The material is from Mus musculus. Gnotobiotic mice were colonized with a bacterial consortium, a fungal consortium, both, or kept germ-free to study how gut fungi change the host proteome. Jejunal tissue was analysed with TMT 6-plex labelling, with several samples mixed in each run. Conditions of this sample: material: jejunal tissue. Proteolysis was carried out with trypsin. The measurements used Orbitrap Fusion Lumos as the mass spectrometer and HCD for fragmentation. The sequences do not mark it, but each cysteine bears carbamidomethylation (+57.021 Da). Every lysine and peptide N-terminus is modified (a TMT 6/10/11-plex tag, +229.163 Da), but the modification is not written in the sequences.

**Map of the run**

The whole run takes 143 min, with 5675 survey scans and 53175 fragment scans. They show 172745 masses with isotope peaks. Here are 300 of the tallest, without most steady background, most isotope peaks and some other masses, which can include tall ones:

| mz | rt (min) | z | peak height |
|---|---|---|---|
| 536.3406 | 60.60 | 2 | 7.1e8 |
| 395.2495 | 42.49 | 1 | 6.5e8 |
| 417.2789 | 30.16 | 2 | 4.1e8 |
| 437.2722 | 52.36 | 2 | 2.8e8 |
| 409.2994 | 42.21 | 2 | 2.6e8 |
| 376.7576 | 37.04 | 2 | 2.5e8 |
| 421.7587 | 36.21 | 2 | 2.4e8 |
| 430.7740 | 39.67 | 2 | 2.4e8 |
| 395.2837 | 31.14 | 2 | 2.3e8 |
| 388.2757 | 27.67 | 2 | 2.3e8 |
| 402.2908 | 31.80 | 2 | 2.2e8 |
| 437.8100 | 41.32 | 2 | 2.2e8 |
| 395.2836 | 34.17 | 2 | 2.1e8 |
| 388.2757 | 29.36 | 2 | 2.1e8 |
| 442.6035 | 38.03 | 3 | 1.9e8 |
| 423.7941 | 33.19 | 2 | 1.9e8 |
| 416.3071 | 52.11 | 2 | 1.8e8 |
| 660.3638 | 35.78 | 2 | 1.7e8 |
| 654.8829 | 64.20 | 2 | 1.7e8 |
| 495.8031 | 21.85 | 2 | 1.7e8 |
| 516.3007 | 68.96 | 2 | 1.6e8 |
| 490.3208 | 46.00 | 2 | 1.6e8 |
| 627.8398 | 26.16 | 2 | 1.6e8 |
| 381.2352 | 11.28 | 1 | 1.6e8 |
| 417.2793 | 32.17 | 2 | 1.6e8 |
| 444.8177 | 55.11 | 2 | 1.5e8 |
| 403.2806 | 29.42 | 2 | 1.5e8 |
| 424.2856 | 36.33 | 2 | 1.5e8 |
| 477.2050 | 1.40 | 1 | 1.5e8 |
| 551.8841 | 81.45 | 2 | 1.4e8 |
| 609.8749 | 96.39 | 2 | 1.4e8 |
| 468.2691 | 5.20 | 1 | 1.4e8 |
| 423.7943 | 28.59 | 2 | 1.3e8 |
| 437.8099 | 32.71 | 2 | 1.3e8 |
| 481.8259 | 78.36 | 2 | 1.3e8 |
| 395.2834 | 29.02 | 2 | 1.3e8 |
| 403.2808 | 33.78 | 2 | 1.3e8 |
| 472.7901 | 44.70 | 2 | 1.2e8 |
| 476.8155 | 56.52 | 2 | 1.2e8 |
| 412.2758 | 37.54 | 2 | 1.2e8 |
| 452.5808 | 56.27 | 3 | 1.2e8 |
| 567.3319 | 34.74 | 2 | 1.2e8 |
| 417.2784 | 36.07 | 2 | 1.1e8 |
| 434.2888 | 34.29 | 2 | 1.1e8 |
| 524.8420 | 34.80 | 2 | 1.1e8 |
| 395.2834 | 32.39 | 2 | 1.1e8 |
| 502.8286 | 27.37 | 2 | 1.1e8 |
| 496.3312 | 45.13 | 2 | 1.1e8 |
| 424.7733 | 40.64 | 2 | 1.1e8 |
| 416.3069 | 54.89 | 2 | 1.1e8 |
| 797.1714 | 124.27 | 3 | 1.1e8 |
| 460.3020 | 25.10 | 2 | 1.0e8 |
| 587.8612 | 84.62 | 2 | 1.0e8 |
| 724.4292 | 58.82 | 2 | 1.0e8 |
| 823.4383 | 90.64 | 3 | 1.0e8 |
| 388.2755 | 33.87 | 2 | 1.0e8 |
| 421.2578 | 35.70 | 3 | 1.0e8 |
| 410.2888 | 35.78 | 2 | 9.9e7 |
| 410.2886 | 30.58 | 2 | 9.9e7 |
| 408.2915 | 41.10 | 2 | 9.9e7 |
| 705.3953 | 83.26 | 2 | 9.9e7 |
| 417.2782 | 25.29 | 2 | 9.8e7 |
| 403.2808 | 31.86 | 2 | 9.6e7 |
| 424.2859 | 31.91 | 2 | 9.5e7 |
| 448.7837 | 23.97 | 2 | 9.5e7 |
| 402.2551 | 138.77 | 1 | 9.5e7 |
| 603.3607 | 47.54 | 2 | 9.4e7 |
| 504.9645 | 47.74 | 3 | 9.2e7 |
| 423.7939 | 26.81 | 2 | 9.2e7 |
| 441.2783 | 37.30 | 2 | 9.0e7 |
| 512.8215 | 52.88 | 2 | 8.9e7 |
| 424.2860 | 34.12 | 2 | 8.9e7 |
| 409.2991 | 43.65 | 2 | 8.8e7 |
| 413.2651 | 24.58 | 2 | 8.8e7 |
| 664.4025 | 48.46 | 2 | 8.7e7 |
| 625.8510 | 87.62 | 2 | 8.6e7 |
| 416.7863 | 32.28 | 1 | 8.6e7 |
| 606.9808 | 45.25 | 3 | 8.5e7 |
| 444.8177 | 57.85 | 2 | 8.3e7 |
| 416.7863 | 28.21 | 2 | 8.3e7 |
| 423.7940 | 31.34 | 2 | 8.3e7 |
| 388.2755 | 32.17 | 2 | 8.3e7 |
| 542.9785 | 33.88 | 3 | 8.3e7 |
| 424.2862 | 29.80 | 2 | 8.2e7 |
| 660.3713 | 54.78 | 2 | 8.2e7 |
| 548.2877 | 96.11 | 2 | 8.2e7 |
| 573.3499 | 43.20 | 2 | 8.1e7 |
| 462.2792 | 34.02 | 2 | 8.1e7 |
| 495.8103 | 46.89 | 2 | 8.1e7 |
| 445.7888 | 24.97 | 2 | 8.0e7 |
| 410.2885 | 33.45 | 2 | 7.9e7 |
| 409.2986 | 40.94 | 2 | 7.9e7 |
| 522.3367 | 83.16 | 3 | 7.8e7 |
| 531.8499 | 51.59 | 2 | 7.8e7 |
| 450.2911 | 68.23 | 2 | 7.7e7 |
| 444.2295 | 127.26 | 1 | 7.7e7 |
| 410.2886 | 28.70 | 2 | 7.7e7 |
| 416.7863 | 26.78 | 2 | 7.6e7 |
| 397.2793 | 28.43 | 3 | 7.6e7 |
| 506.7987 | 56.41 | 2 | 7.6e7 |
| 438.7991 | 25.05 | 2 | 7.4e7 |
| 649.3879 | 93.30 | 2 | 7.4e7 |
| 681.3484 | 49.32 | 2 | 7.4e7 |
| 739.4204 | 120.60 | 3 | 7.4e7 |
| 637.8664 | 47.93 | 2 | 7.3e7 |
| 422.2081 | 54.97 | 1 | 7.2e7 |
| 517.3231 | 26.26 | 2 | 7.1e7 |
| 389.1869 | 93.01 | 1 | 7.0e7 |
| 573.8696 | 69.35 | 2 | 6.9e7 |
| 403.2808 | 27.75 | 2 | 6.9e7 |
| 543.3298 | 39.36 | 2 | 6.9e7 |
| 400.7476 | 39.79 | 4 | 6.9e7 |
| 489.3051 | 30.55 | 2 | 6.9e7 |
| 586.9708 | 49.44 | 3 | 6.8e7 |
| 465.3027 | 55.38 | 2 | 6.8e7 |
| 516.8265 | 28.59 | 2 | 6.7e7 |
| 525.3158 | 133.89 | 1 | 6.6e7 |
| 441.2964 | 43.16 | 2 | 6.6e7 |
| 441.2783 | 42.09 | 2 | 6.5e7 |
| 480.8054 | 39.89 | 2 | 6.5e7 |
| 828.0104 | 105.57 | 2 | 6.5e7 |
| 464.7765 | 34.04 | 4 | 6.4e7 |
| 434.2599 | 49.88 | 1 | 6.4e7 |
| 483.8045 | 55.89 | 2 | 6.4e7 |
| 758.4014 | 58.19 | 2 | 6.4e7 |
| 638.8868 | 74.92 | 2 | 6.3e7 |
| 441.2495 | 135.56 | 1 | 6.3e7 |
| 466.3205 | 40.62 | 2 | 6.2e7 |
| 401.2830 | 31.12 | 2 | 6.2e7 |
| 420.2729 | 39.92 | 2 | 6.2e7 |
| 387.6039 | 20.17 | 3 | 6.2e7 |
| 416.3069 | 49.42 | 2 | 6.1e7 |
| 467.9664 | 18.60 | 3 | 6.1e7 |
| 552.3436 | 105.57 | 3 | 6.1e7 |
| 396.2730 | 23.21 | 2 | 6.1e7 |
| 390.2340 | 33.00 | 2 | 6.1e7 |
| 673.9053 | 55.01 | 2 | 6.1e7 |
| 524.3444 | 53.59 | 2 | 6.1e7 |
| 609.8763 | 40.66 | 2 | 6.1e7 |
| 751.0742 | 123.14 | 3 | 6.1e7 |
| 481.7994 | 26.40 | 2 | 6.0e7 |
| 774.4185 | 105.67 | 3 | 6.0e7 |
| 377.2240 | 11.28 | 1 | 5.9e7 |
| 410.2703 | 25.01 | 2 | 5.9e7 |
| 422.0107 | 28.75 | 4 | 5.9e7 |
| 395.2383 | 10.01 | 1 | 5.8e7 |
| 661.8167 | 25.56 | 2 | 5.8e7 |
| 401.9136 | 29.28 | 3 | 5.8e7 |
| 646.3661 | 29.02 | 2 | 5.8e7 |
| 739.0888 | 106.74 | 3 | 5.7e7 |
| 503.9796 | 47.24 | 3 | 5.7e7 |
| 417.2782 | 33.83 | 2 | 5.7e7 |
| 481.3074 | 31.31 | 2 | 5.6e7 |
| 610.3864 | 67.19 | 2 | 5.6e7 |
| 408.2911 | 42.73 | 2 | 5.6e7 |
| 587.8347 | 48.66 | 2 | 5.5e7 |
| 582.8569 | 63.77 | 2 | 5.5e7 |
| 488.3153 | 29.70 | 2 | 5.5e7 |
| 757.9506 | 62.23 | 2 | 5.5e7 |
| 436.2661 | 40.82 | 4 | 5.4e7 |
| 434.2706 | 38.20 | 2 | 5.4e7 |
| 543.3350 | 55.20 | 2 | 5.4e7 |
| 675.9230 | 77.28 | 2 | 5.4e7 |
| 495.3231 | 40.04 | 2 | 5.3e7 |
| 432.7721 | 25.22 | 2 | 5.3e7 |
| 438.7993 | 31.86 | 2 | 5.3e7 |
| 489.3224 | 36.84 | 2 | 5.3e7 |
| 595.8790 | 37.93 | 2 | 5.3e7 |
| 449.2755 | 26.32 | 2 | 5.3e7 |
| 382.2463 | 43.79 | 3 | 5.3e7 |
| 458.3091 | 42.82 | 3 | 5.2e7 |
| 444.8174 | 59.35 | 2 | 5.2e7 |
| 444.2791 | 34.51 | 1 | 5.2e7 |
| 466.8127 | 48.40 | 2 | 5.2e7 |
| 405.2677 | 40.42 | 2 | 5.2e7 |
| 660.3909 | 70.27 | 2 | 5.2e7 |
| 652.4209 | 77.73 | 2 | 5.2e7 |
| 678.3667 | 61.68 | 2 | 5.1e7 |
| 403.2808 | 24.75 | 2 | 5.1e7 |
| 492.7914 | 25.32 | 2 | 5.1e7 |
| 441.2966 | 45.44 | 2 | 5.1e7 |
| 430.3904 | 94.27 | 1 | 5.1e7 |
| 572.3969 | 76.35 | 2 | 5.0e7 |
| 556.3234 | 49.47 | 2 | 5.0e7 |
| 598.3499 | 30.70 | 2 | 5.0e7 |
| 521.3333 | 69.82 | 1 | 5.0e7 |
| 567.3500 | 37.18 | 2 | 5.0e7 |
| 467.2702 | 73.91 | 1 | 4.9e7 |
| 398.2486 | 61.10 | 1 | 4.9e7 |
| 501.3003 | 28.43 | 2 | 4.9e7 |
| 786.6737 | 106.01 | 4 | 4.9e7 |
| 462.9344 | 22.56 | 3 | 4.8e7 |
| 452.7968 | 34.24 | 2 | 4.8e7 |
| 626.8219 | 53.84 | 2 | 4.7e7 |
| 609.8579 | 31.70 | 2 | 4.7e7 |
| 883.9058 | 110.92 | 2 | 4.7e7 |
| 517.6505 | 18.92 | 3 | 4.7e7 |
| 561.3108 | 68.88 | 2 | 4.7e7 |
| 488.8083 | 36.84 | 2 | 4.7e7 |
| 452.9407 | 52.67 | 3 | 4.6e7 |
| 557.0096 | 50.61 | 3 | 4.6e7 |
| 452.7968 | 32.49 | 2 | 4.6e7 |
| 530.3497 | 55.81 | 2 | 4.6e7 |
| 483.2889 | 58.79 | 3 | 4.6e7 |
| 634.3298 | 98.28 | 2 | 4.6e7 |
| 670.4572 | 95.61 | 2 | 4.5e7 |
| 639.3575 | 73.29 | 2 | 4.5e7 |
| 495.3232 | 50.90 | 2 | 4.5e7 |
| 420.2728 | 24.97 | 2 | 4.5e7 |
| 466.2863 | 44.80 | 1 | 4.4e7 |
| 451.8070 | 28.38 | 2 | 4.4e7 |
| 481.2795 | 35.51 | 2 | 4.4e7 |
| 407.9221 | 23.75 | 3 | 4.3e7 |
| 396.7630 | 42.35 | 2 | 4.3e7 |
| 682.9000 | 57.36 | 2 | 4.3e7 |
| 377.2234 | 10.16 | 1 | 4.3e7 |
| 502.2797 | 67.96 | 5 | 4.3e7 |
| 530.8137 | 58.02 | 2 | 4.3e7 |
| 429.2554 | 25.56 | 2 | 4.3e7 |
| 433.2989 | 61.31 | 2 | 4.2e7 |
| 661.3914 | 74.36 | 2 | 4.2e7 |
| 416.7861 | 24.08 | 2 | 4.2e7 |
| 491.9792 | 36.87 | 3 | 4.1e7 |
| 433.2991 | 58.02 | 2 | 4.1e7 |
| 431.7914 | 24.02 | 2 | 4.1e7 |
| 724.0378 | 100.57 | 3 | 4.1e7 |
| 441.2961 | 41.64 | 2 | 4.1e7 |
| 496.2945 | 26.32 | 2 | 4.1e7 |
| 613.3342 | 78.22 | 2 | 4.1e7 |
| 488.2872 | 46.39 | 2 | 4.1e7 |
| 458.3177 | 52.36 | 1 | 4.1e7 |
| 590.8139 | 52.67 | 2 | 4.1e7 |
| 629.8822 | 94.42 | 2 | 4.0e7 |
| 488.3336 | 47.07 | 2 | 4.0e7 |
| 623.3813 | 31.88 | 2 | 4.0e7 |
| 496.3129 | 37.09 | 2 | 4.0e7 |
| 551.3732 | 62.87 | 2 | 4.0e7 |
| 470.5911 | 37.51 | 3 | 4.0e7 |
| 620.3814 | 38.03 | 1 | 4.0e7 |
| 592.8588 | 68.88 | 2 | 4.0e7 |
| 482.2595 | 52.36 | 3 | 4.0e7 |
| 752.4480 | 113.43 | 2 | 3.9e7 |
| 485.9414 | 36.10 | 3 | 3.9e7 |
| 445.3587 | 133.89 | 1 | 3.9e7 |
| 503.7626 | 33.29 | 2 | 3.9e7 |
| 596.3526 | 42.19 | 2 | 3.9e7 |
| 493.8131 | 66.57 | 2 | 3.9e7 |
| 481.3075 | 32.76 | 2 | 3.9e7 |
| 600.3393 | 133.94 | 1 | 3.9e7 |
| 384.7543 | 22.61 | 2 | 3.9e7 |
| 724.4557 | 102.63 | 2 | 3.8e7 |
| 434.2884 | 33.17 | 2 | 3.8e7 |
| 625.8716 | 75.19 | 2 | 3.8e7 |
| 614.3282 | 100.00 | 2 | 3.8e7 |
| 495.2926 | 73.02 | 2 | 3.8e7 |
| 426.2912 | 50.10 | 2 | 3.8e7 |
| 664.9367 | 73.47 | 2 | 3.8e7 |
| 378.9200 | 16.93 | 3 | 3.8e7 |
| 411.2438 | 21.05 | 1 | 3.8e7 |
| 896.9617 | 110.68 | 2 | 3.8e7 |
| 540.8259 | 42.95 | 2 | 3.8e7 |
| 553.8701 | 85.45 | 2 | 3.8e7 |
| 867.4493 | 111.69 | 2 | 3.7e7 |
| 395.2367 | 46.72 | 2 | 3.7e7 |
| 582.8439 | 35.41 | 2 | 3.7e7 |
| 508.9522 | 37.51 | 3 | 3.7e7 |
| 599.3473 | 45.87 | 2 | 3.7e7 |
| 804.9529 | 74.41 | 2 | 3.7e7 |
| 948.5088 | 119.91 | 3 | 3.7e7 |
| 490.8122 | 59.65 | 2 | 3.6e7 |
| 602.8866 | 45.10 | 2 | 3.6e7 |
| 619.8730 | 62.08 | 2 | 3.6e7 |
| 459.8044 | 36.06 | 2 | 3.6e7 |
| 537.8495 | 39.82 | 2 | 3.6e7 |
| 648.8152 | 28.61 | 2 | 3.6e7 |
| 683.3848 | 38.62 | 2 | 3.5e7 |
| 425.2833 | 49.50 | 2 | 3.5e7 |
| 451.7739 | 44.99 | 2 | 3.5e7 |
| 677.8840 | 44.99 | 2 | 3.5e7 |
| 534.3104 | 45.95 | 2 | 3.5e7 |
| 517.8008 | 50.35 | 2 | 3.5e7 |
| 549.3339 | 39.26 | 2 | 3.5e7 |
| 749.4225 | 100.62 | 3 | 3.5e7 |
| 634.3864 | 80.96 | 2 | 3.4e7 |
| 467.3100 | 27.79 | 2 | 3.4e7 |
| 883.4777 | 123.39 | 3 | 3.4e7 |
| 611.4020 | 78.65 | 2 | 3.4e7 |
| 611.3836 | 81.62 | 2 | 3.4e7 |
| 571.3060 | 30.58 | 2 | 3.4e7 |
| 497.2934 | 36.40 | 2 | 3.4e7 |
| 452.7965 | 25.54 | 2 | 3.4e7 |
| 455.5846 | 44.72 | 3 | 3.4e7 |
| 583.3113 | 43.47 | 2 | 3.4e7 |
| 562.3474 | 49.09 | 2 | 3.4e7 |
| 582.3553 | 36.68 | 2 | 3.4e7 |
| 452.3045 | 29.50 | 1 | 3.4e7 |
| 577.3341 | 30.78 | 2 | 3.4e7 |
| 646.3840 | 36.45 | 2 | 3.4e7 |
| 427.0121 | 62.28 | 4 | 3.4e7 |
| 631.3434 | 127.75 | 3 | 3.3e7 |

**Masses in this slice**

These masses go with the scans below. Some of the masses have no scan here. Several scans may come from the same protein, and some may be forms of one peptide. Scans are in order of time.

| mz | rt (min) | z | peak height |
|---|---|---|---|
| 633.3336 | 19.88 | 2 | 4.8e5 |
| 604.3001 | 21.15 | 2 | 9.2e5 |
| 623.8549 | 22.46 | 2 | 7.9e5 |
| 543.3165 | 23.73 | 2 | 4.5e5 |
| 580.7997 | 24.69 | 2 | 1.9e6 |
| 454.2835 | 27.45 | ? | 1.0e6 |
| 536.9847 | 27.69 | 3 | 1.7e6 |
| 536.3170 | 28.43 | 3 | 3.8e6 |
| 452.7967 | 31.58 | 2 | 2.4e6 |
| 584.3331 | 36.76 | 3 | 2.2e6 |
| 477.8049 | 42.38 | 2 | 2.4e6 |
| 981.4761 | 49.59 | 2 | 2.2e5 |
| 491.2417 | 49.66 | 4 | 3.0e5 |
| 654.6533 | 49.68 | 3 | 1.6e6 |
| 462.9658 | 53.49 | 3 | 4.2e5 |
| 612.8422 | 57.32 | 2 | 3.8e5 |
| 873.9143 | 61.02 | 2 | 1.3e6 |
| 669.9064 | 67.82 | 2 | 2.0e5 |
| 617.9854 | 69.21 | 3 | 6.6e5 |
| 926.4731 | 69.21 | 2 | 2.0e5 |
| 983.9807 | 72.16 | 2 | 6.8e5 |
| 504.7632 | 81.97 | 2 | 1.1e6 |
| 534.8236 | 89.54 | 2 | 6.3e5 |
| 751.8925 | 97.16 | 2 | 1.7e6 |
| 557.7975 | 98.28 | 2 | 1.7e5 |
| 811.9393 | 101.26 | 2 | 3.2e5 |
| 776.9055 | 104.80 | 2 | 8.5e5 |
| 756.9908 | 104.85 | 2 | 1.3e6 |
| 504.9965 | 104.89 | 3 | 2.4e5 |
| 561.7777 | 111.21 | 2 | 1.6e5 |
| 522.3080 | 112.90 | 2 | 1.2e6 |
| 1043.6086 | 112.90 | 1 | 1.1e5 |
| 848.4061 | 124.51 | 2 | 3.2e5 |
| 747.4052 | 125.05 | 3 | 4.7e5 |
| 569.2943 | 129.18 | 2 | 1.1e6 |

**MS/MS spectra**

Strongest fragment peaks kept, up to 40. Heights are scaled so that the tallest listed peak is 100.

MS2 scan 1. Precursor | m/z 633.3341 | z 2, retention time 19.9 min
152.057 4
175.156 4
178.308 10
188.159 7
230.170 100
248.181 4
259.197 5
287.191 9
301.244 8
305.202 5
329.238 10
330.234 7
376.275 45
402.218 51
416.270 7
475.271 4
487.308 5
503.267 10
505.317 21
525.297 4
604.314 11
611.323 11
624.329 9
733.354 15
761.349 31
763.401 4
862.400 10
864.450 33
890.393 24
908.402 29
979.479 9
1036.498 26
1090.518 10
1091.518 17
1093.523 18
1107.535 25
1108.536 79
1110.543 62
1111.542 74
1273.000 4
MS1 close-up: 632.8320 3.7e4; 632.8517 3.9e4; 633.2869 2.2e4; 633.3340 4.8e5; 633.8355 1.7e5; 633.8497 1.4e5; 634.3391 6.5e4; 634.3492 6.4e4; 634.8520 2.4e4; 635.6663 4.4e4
Assignment: GDTEEEK
How sure: confident
Competing matches: none
Peak identities:
230.17  cleaved tag
259.20  a1
287.19  b1
376.28  y1
402.22  b2
475.27  a3
487.31  y2-H2O
503.27  b3
505.32  y2
624.33  precursor-H2O^2+
733.35  a5
761.35  b5
763.40  y4
862.40  a6
864.45  y5
890.39  b6
979.48  y6

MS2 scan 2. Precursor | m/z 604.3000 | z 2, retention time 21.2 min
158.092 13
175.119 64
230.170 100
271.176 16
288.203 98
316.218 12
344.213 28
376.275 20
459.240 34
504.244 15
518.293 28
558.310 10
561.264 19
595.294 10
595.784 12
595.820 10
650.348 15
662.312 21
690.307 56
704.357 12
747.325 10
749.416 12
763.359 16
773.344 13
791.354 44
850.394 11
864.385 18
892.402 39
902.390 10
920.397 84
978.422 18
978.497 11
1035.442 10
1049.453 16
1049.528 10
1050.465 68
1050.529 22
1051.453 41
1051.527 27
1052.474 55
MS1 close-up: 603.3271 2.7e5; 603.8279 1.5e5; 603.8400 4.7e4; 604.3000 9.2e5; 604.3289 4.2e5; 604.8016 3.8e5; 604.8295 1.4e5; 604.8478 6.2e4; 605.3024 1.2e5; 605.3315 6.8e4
Assignment: NCGETELR
How sure: confident
Competing matches: none
Peak identities:
158.09  y1-NH3
175.12  y1
230.17  cleaved tag
271.18  y2-NH3
288.20  y2
316.22  a1
344.21  b1
504.24  b2
518.29  y4
561.26  b3
595.29  precursor-H2O^2+
595.78  precursor-NH3^2+
662.31  a4
690.31  b4
704.36  y6
763.36  a5
773.34  b5-H2O
791.35  b5
864.39  y7
892.40  a6
902.39  b6-H2O
920.40  b6

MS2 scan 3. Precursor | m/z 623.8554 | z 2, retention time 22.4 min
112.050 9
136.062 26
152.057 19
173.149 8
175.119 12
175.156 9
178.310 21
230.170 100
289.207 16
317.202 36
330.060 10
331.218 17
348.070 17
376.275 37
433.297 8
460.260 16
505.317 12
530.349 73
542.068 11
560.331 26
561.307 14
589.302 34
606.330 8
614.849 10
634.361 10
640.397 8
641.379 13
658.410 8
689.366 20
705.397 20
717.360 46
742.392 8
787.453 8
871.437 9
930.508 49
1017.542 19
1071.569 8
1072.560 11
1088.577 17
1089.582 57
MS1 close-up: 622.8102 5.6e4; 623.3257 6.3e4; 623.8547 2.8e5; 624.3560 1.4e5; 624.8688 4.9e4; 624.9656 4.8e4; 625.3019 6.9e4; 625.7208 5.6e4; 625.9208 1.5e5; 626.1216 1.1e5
Assignment: TEEQPGK
How sure: confident
Competing matches: none
Peak identities:
230.17  cleaved tag
331.22  b1
376.28  y1
433.30  y2
460.26  b2
530.35  y3
561.31  a3
589.30  b3
614.85  precursor-H2O^2+
640.40  y4-H2O
641.38  y4-NH3
658.41  y4
689.37  a4
717.36  b4
787.45  y5
871.44  b6

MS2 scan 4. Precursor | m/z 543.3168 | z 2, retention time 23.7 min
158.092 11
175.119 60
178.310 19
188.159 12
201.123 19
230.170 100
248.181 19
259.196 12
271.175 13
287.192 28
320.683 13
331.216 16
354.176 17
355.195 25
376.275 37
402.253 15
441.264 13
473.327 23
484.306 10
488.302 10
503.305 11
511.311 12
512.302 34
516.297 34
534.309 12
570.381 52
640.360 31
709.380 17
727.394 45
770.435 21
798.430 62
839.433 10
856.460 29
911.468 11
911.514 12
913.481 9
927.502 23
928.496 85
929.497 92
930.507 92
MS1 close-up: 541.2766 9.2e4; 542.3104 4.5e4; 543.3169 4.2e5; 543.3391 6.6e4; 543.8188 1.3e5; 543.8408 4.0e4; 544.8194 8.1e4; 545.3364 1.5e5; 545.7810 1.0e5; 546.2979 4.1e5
Assignment: GPGAQSALR
How sure: confident
Competing matches: none
Peak identities:
158.09  y1-NH3
175.12  y1
230.17  cleaved tag
259.20  a1
271.18  y2-NH3
287.19  b1
354.18  int PGAQ
441.26  b3
484.31  a4
512.30  b4
534.31  precursor-H2O^2+
640.36  b5
709.38  b6-H2O
727.39  b6
770.44  a7
798.43  b7
911.51  b8

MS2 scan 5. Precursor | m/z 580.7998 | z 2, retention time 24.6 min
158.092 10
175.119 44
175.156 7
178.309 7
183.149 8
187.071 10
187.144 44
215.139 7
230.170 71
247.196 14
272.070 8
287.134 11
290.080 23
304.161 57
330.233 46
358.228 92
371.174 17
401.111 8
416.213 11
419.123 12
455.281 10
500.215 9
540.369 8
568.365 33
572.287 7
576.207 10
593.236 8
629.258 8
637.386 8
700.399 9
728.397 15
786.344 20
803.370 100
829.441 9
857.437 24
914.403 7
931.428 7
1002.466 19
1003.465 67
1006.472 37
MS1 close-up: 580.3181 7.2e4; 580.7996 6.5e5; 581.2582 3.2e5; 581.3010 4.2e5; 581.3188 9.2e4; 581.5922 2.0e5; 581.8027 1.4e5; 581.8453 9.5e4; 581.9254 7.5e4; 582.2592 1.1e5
Assignment: QPLCEER
How sure: confident
Competing matches: none
Peak identities:
158.09  y1-NH3
175.12  y1
230.17  cleaved tag
272.07  int CE-H2O
287.13  y2-NH3
290.08  int CE
304.16  y2
330.23  a1
358.23  b1
371.17  int PLC
401.11  int CEE-H2O
419.12  int CEE
455.28  b2
500.22  int PLCE
540.37  a3
568.37  b3
572.29  precursor-NH3^2+
576.21  y4-NH3
593.24  y4
629.26  int PLCEE
700.40  a4
728.40  b4
786.34  y6-NH3
803.37  y6
829.44  a5
857.44  b5

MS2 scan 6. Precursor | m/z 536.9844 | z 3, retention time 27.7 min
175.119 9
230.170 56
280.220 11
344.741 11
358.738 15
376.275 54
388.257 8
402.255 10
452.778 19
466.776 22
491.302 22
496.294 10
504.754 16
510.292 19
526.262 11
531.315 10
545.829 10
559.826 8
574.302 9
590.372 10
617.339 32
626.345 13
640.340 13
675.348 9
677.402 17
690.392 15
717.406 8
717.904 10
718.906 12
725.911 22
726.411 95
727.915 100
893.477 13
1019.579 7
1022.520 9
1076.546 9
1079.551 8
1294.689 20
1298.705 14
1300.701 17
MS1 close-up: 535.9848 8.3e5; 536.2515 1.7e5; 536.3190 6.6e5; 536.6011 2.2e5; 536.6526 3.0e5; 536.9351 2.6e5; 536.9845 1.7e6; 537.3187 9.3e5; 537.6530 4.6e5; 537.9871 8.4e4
Assignment: KESESVDK
How sure: confident
Competing matches: none
Peak identities:
230.17  cleaved tag
358.74  b2^2+
376.28  y1
402.26  b3^2+
466.78  b4^2+
491.30  y2
510.29  b5^2+
559.83  b6^2+
590.37  y3
617.34  b7^2+
677.40  y4
893.48  y6
1019.58  b5
1022.52  y7

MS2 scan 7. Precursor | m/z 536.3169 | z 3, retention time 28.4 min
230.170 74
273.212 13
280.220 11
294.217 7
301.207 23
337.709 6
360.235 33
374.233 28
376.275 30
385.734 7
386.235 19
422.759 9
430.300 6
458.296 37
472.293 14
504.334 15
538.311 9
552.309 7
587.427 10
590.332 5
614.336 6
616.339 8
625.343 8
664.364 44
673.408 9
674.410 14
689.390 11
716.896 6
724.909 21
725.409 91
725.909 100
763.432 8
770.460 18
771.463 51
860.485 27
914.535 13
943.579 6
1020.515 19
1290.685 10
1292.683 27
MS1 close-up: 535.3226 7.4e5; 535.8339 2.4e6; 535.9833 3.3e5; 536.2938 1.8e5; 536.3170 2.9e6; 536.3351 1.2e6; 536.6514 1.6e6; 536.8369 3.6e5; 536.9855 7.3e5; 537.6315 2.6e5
Assignment: KCPVCQK
How sure: confident
Competing matches: none
Peak identities:
230.17  cleaved tag
294.22  b1^2+
374.23  b2^2+
376.28  y1
422.76  b3^2+
472.29  b4^2+
504.33  y2
552.31  b5^2+
587.43  b1
616.34  b6^2+
664.36  y3
763.43  y4
860.49  y5
943.58  b4
1020.52  y6

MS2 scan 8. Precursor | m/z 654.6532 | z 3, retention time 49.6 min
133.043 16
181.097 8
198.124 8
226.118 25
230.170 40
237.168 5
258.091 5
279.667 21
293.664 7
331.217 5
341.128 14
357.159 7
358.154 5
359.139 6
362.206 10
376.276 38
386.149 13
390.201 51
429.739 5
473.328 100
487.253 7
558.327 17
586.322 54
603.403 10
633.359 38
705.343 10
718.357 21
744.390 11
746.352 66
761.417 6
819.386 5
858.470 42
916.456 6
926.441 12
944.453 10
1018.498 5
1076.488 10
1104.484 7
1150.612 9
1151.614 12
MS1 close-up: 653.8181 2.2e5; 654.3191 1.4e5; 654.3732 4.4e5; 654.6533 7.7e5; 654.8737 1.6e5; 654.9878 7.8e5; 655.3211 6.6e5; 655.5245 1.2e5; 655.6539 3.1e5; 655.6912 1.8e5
Assignment: CPVCPTCPQCPK
How sure: confident
Competing matches: none
Peak identities:
133.04  imm(C(cam))
198.12  int PQ-CO
226.12  int PQ
230.17  cleaved tag
237.17  y2^2+
258.09  int CP
341.13  int CPT-H2O
357.16  int PVC
359.14  int CPT
362.21  a1
376.28  y1
386.15  int CPQ
390.20  b1
429.74  y5^2+
473.33  y2
487.25  b2
558.33  a3
586.32  b3
633.36  y3
718.36  a4
744.39  y4-NH3
746.35  b4
761.42  y4
858.47  y5
916.46  a6
926.44  b6-H2O
944.45  b6
1018.50  y6
1076.49  a7
1104.48  b7

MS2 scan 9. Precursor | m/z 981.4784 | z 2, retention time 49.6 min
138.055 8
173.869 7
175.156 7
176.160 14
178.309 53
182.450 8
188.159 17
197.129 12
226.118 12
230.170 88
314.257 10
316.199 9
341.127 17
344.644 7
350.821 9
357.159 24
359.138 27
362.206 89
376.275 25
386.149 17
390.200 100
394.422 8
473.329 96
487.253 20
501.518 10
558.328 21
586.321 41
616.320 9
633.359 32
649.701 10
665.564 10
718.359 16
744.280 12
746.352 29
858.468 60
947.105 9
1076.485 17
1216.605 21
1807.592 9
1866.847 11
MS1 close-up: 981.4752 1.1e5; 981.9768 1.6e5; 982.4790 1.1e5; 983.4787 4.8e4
Same neutral mass as scan 8, at another charge and at about the same time. The peaks in common include that scan's b1, b2, b3, b4, y1, y2, y3 and y5.
Assignment: CPVCPTCPQCPK
How sure: confident
Competing matches: none
Peak identities:
197.13  int PV
226.12  int PQ
230.17  cleaved tag
341.13  int CPT-H2O
357.16  int PVC
359.14  int CPT
362.21  a1
376.28  y1
386.15  int CPQ
390.20  b1
473.33  y2
487.25  b2
558.33  a3
586.32  b3
633.36  y3
718.36  a4
744.28  int PTCPQC
746.35  b4
858.47  y5
1216.61  y8

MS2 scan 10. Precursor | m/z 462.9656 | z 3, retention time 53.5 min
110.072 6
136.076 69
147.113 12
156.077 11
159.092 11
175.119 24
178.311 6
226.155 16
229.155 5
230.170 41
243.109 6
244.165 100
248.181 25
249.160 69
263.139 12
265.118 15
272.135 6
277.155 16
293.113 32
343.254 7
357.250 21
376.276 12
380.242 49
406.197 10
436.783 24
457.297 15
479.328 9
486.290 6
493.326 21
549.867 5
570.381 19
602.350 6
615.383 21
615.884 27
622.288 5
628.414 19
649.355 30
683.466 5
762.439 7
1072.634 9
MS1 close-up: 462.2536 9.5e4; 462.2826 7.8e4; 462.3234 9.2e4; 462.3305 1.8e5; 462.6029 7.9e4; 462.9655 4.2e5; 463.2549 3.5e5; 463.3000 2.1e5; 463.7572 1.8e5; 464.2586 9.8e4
Assignment: KGDLLLNR
How sure: confident
Competing matches: none
Peak identities:
175.12  y1
230.17  cleaved tag
272.14  y2-NH3
380.24  b3^2+
436.78  b4^2+
493.33  b5^2+
549.87  b6^2+
628.41  y5

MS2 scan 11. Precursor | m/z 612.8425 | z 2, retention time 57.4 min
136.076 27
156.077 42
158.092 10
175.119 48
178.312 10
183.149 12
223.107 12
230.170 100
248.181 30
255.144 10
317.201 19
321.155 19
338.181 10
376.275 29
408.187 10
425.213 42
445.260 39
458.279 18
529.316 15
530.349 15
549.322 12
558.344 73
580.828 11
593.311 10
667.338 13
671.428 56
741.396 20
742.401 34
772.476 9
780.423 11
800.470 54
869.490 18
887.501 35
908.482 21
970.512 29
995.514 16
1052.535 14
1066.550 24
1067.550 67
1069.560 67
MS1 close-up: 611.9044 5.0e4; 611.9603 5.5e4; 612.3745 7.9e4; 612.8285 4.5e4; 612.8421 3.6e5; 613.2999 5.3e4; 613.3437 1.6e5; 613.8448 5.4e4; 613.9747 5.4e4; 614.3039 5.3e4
Assignment: SQLLESYR
How sure: confident
Competing matches: none
Peak identities:
136.08  imm(Y)
158.09  y1-NH3
175.12  y1
230.17  cleaved tag
317.20  b1
321.16  y2-NH3
338.18  y2
408.19  y3-NH3
425.21  y3
445.26  b2
530.35  a3
558.34  b3
667.34  y5
671.43  b4
772.48  a5
780.42  y6
800.47  b5
869.49  b6-H2O
887.50  b6
908.48  y7

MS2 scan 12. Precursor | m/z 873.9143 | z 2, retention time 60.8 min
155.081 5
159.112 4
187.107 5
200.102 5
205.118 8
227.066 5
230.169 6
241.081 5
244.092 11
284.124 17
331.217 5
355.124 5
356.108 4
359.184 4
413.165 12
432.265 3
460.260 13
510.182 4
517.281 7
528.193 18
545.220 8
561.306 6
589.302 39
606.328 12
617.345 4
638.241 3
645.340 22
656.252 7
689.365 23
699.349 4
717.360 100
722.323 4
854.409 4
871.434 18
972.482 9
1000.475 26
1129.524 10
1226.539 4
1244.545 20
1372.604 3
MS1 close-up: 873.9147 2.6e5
Assignment: TGEQPEEEDQAVSV
How sure: confident
Competing matches: none
Peak identities:
187.11  y2-H2O
205.12  y2
230.17  cleaved tag
331.22  b1
517.28  b3
617.35  a4
645.34  b4
854.41  b6-NH3
871.43  b6
972.48  a7
1000.48  b7
1129.52  b8
1226.54  b9-H2O
1244.55  b9
1372.60  b10

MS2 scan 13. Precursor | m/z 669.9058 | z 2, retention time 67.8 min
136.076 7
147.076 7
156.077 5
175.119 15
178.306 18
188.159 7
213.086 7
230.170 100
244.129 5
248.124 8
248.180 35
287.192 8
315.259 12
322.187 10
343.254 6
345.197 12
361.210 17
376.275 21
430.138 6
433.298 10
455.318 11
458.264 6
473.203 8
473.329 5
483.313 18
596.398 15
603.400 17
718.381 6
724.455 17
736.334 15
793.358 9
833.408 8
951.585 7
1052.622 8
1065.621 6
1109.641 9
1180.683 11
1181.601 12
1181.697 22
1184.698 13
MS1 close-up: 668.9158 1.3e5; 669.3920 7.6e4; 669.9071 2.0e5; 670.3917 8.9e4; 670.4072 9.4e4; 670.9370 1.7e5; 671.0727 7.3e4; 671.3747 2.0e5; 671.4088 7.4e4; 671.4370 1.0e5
Assignment: GPVLQLNNVR
How sure: confident
Competing matches: none
Peak identities:
175.12  y1
230.17  cleaved tag
287.19  b1
455.32  a3
483.31  b3
596.40  b4
724.46  b5
951.59  b7
1052.62  y9
1065.62  b8

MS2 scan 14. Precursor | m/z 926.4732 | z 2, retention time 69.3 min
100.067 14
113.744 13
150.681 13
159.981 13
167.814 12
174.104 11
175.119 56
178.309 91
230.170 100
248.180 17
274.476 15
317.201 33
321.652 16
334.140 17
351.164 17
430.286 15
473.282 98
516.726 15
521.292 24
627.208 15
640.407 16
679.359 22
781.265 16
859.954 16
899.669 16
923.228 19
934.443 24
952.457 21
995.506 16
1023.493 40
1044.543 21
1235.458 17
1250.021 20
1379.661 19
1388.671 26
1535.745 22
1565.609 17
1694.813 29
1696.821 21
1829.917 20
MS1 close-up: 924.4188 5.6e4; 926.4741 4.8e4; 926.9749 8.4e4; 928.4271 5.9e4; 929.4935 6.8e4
Assignment: SFGGTEGSALQDVAQR
How sure: confident
Competing matches: none
Peak identities:
175.12  y1
230.17  cleaved tag
317.20  b1
473.28  y4
521.29  b3
679.36  b5
934.44  b8-H2O
952.46  b8
1023.49  b9
1044.54  y10
1379.66  b12
1388.67  y14
1535.75  y15

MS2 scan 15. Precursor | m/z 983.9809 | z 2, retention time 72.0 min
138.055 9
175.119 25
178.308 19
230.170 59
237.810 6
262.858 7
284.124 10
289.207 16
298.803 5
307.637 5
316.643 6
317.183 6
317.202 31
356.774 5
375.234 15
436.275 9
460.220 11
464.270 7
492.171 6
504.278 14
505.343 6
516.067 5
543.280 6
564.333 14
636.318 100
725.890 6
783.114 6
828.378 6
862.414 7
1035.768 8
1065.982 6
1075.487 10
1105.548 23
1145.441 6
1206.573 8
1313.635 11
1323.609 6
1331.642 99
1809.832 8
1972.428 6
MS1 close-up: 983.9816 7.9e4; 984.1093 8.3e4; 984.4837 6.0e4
Assignment: SFGDPEGSSLQEESLR
How sure: confident
Competing matches: none
Peak identities:
175.12  y1
230.17  cleaved tag
284.12  int PEG
289.21  a1
317.20  b1
375.23  y3
436.28  a2
464.27  b2
504.28  y4
636.32  b4
862.41  b6
1075.49  b9-H2O
1105.55  y10
1206.57  b10
1313.64  y12-H2O
1331.64  y12

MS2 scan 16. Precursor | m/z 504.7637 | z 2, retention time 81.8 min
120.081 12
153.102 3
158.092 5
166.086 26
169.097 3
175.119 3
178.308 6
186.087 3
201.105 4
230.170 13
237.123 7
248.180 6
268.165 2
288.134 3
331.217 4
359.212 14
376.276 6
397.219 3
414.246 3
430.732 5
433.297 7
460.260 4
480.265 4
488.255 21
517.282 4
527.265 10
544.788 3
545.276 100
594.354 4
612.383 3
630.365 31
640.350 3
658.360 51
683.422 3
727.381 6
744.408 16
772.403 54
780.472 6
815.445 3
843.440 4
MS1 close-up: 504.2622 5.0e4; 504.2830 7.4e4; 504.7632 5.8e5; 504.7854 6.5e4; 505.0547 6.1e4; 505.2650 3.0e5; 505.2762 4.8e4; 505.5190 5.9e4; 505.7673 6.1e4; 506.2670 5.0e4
Assignment: EEGLNAF
How sure: confident
Competing matches: none
Peak identities:
120.08  imm(F)
158.09  int NA-CO
166.09  y1
186.09  int NA
230.17  cleaved tag
237.12  y2
331.22  a1
359.21  b1
460.26  a2
488.26  b2
517.28  a3
527.27  b3-H2O
545.28  b3
630.37  a4
640.35  b4-H2O
658.36  b4
744.41  a5
772.40  b5
815.45  a6
843.44  b6

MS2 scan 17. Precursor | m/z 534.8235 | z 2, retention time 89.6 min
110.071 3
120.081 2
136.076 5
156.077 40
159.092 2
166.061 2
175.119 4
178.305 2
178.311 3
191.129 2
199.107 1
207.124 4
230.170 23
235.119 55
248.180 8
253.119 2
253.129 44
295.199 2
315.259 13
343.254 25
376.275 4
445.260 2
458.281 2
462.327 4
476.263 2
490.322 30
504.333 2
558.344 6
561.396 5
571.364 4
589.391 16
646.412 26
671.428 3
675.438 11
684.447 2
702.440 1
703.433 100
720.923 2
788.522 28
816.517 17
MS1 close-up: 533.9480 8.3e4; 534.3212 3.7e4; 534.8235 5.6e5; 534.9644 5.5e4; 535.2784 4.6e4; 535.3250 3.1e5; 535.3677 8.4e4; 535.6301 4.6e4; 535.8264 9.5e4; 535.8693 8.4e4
Assignment: IFVGGIPH
How sure: confident
Competing matches: none
Peak identities:
110.07  imm(H)
120.08  imm(F)
156.08  y1
230.17  cleaved tag
235.12  y2-H2O
253.13  y2
315.26  a1
343.25  b1
462.33  a2
490.32  b2
561.40  a3
589.39  b3
646.41  b4
675.44  a5
703.43  b5
788.52  a6
816.52  b6

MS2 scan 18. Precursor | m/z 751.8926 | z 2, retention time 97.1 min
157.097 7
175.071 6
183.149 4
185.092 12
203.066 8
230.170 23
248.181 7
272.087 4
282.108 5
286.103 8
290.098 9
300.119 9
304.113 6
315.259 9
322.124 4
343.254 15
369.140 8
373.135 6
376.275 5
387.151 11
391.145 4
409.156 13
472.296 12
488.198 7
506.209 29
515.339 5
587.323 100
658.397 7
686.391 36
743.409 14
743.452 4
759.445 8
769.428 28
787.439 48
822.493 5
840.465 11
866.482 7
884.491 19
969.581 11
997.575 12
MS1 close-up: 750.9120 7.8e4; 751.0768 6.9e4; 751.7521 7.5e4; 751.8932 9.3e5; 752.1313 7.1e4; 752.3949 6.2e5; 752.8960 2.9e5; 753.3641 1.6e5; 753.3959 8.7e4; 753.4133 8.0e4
Assignment: IEDVTPIPSDST
How sure: confident
Competing matches: none
Peak identities:
157.10  int PS-CO
175.07  int SD-CO
185.09  int PS
203.07  int SD
230.17  cleaved tag
272.09  int SDS-H2O
282.11  int PSD-H2O
290.10  int SDS
300.12  int PSD
304.11  y3-H2O
315.26  a1
322.12  y3
343.25  b1
387.15  int PSDS
391.15  y4-H2O
409.16  y4
472.30  b2
488.20  y5-H2O
506.21  y5
587.32  b3
658.40  a4
686.39  b4
759.45  a5
769.43  b5-H2O
787.44  b5
866.48  b6-H2O
884.49  b6
969.58  a7
997.58  b7

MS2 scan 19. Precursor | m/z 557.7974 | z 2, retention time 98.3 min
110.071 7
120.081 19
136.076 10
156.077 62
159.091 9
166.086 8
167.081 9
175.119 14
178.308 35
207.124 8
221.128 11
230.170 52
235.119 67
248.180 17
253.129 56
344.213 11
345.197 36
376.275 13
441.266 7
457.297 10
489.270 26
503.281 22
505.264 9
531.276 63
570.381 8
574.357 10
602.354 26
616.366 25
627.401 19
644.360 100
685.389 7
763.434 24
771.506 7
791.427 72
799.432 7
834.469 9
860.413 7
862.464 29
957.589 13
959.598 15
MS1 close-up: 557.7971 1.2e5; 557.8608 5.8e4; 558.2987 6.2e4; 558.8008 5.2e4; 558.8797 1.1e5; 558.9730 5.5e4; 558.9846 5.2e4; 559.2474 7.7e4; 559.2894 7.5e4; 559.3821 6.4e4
Assignment: DWLFAPH
How sure: confident
Competing matches: none
Peak identities:
110.07  imm(H)
120.08  imm(F)
156.08  y1
159.09  imm(W)
230.17  cleaved tag
235.12  y2-H2O
253.13  y2
345.20  b1
503.28  a2
531.28  b2
616.37  a3
644.36  b3
763.43  a4
791.43  b4
834.47  a5
862.46  b5

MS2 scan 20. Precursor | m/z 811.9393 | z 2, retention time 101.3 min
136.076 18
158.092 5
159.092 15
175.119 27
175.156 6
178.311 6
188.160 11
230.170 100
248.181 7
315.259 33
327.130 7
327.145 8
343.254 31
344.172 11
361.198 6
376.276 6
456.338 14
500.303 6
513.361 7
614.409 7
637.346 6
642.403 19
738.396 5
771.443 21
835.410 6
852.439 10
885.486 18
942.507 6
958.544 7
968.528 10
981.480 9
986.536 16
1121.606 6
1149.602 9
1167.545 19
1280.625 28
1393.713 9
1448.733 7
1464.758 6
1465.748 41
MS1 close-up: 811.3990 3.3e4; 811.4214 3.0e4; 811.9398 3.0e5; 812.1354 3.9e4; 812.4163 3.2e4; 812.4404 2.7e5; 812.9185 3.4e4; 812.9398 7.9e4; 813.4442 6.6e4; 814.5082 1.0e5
Assignment: ILGEENTYLWR
How sure: confident
Competing matches: none
Peak identities:
136.08  imm(Y)
158.09  y1-NH3
159.09  imm(W)
175.12  y1
230.17  cleaved tag
315.26  a1
343.25  b1
344.17  y2-NH3
361.20  y2
456.34  b2
513.36  b3
614.41  a4
637.35  y4
642.40  b4
738.40  y5
771.44  b5
835.41  y6-NH3
852.44  y6
885.49  b6
958.54  a7
968.53  b7-H2O
981.48  y7
986.54  b7
1121.61  a8
1149.60  b8
1167.55  y9
1280.63  y10

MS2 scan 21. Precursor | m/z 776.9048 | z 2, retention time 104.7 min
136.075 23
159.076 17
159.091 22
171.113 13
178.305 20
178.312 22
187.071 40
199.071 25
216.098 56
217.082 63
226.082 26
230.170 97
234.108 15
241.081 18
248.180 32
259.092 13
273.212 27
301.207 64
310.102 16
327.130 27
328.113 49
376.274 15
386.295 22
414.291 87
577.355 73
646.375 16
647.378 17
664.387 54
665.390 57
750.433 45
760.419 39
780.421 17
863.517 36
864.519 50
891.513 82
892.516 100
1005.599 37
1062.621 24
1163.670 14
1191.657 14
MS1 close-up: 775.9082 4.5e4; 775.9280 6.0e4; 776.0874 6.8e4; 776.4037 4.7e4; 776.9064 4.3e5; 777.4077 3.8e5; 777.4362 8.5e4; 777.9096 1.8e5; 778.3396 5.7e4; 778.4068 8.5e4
Assignment: ALYSNILGEENT
How sure: confident
Competing matches: none
Peak identities:
136.08  imm(Y)
159.08  int GE-CO
171.11  int LG
187.07  int GE
216.10  y2-H2O
217.08  y2-NH3
230.17  cleaved tag
234.11  y2
241.08  int EE-H2O
259.09  int EE
273.21  a1
301.21  b1
386.30  a2
414.29  b2
577.36  b3
646.38  b4-H2O
664.39  b4
760.42  b5-H2O
863.52  a6
891.51  b6

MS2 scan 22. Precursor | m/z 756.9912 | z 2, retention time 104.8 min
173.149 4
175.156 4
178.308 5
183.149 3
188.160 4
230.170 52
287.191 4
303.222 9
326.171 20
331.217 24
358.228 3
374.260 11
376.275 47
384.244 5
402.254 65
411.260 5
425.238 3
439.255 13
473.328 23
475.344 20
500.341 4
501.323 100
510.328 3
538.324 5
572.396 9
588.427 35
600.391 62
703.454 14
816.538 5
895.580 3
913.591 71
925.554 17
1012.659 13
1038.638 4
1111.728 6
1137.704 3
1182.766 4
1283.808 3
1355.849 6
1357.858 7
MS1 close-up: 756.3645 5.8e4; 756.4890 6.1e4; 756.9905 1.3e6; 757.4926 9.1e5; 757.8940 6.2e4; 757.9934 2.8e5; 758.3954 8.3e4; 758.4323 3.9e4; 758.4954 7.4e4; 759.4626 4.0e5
Assignment: TAVVPLDLVK
How sure: confident
Competing matches: none
Peak identities:
230.17  cleaved tag
303.22  a1
326.17  int PLD
331.22  b1
374.26  a2
376.28  y1
384.24  b2-H2O
402.25  b2
425.24  int VPLD
439.26  int PLDL
473.33  a3
475.34  y2
501.32  b3
538.32  int PLDLV
572.40  a4
588.43  y3
600.39  b4
703.45  y4
816.54  y5
895.58  y6-H2O
913.59  y6
925.55  b7
1012.66  y7
1038.64  b8
1111.73  y8
1137.70  b9
1182.77  y9

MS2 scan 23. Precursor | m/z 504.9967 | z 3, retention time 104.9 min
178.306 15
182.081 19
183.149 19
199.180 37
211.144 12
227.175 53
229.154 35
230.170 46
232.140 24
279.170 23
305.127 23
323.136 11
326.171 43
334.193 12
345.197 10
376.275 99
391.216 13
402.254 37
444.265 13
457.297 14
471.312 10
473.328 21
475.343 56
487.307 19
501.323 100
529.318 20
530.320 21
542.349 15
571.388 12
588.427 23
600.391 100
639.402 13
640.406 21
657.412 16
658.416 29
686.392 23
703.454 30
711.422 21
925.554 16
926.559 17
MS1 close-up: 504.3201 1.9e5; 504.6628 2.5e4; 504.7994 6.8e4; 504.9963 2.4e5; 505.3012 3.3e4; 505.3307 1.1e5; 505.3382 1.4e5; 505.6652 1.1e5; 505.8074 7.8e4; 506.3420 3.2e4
The same neutral mass as scan 22, at another charge and at about the same time. Recurring here: scan 22's b2, b3, b4, b7, y1, y2, y3 and y4.
Assignment: TAVVPLDLVK
How sure: confident
Competing matches: none
Peak identities:
183.15  int PL-CO
211.14  int PL
230.17  cleaved tag
326.17  int PLD
376.28  y1
402.25  b2
457.30  y6^2+
473.33  a3
475.34  y2
501.32  b3
588.43  y3
600.39  b4
703.45  y4
925.55  b7
926.56  b7 13C

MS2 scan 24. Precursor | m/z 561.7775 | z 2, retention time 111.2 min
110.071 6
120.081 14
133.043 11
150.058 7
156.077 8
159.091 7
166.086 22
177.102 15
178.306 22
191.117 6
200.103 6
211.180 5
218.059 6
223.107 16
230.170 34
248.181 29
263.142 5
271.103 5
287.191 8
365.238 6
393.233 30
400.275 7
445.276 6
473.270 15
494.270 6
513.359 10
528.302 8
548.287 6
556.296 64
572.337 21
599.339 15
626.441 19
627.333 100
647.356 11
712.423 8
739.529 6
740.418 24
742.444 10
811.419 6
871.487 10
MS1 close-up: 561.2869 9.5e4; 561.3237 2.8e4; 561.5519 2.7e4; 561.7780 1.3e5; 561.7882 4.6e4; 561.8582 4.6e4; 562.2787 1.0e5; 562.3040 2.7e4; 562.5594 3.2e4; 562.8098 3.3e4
Assignment: YYALCGF
How sure: confident
Competing matches: none
Peak identities:
120.08  imm(F)
133.04  imm(C(cam))
166.09  y1
218.06  int CG
223.11  y2
230.17  cleaved tag
365.24  a1
393.23  b1
528.30  a2
556.30  b2
599.34  a3
627.33  b3
712.42  a4
740.42  b4

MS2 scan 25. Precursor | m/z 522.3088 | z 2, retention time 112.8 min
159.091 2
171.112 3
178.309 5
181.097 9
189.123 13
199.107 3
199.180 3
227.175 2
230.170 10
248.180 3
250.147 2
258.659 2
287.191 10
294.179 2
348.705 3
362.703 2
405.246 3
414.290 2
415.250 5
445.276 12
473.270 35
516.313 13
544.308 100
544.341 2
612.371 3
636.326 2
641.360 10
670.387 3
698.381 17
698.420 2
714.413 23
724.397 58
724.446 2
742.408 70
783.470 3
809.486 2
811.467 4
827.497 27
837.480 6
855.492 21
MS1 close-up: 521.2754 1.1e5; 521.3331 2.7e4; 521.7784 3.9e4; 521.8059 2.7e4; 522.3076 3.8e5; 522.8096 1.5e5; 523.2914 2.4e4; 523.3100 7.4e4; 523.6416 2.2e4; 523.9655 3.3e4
Assignment: GWAPTLIG
How sure: confident
Competing matches: none
Peak identities:
159.09  imm(W)
171.11  y2-H2O
181.10  int PT-H2O
189.12  y2
199.11  int PT
199.18  int LI-CO
227.18  int LI
230.17  cleaved tag
287.19  b1
445.28  a2
473.27  b2
516.31  a3
544.31  b3
641.36  b4
714.41  a5
724.40  b5-H2O
742.41  b5
827.50  a6
837.48  b6-H2O
855.49  b6

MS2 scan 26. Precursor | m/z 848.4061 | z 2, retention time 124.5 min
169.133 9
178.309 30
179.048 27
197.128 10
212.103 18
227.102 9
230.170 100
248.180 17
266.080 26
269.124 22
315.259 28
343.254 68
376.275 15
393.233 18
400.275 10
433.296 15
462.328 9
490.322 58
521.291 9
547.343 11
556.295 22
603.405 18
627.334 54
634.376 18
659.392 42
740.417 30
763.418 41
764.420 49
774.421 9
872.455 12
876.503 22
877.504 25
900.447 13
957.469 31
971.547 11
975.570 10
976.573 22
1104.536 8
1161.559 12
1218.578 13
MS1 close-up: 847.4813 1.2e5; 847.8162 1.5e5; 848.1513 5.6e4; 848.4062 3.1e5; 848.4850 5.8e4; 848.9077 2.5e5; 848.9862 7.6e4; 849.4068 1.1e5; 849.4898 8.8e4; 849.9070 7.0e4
Compared with scan 24, the neutral mass is about 573.26 Da heavier. Recurring here: that scan's b1, b2, b3 and b4.
Assignment: YYALCGFGGVLSC
How sure: confident
Competing matches: none
Peak identities:
179.05  y1
230.17  cleaved tag
266.08  y2
393.23  b1
556.30  b2
627.33  b3
740.42  b4
872.46  a5
900.45  b5
957.47  b6
1104.54  b7
1161.56  b8
1218.58  b9

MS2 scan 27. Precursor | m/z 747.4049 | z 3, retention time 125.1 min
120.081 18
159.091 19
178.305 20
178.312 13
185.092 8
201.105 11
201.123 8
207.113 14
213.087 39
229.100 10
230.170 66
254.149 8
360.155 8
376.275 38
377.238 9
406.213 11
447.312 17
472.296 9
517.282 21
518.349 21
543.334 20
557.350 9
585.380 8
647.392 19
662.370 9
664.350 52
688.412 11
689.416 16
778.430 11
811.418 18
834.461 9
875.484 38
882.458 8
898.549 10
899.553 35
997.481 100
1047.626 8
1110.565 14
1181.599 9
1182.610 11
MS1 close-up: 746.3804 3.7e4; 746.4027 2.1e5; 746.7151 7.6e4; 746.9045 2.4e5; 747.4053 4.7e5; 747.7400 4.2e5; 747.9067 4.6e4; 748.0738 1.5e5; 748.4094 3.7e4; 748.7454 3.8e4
Assignment: SAEFFADIALAPMEAAK
How sure: confident
Competing matches: none
Peak identities:
120.08  imm(F)
201.11  int PM-CO
229.10  int PM
230.17  cleaved tag
376.28  y1
447.31  y2
517.28  b3
518.35  y3
647.39  y4
664.35  b4
778.43  y5
811.42  b5
875.48  y6
882.46  b6
997.48  b7
1110.57  b8
1181.60  b9
1182.61  b9 13C

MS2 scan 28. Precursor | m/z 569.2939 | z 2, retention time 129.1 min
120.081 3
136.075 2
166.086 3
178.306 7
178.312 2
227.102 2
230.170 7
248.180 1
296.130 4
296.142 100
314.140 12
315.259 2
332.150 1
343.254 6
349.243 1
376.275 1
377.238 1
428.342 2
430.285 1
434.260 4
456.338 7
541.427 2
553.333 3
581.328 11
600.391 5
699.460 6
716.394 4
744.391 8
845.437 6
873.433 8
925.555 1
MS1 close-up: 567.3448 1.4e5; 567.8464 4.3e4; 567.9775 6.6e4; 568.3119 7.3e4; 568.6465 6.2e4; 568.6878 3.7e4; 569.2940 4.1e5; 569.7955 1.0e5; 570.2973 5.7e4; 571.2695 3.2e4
Assignment: FGFYEVF
How sure: confident
Competing matches: none
Peak identities:
120.08  imm(F)
136.08  imm(Y)
166.09  y1
230.17  cleaved tag
349.24  a1
377.24  b1
434.26  b2
553.33  a3
581.33  b3
716.39  a4
744.39  b4
845.44  a5
873.43  b5

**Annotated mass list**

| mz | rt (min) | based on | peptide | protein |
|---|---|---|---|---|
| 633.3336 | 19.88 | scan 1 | GDTEEEK | Gstm5 |
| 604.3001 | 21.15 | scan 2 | NCGETELR | Dazap1 |
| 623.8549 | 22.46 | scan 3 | TEEQPGK | Defa23 |
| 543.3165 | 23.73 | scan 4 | GPGAQSALR | Rps14 |
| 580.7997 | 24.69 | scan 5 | QPLCEER | Defa38 |
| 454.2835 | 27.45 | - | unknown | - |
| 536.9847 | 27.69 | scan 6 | KESESVDK | Hnrnpd |
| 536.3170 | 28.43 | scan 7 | KCPVCQK | Defa38 |
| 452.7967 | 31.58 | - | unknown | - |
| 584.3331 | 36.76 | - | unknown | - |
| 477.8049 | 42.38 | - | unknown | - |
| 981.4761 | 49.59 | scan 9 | CPVCPTCPQCPK | Defa38 |
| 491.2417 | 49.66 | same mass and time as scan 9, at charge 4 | CPVCPTCPQCPK | Defa38 |
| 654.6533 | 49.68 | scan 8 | CPVCPTCPQCPK | Defa38 |
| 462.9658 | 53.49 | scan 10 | KGDLLLNR | Psmd6 |
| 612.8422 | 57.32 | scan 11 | SQLLESYR | Psmd6 |
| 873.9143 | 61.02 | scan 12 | TGEQPEEEDQAVSV | a variant or close relative of Defa38 |
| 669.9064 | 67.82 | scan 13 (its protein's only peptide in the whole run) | GPVLQLNNVR | Mcam (rests on one peptide) |
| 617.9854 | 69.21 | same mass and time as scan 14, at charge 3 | SFGGTEGSALQDVAQR | Defa38 |
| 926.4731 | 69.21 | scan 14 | SFGGTEGSALQDVAQR | Defa38 |
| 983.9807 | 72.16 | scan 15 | SFGDPEGSSLQEESLR | Defa23 (or a close relative) |
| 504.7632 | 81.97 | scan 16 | EEGLNAF | Slc25a3 |
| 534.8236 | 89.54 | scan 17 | IFVGGIPH | Dazap1 |
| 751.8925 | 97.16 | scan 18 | IEDVTPIPSDST | Rps14 |
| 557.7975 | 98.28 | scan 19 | DWLFAPH | Psmd6 |
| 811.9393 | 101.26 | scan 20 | ILGEENTYLWR | Slc25a3 |
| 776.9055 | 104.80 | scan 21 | ALYSNILGEENT | Slc25a3 |
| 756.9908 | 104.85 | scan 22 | TAVVPLDLVK | Slc25a3 |
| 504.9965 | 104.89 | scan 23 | TAVVPLDLVK | Slc25a3 |
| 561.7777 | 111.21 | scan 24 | YYALCGF | Slc25a3 |
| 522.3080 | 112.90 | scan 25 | GWAPTLIG | Slc25a3 |
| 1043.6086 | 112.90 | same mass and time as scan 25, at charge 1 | GWAPTLIG | Slc25a3 |
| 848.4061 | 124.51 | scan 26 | YYALCGFGGVLSC | Slc25a3 |
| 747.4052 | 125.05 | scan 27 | SAEFFADIALAPMEAAK | Slc25a3 |
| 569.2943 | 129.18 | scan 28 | FGFYEVF | Slc25a3 |

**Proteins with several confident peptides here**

- Scans 2 and 17: 2 peptides of DAZ-associated protein 1 (Dazap1, Q9JII5). These scans cover residues 115-130 of its 406 residues.
- Scans 3 and 15: 2 peptides of Alpha-defensin 23 (Defa23, Q5G866). These scans cover residues 31-37 and 45-60 of its 93 residues. 1 of the peptides could also come from a close relative.
- Scans 4 and 18: 2 peptides of Small ribosomal subunit protein uS11 (Rps14, P62264). These scans cover residues 109-117 and 129-140 of its 151 residues.
- Scans 5, 7, 8, 9, 12 and 14: 5 peptides of CRS1C-2 (Defa38, Q5ERJ0) or of its close relatives.
- Scans 10, 11 and 19: 3 peptides of 26S proteasome non-ATPase regulatory subunit 6 (Psmd6, Q99JI4). These scans cover residues 285-291, 305-312 and 372-379 of its 389 residues.
- Scans 16, 20, 21, 22, 23, 24, 25, 26, 27 and 28: 9 peptides of Solute carrier family 25 member 3 (Slc25a3, Q8VEM8). These scans cover residues 59-71, 76-85, 117-124, 133-139, 141-156, 166-182 and 205-211 of its 357 residues.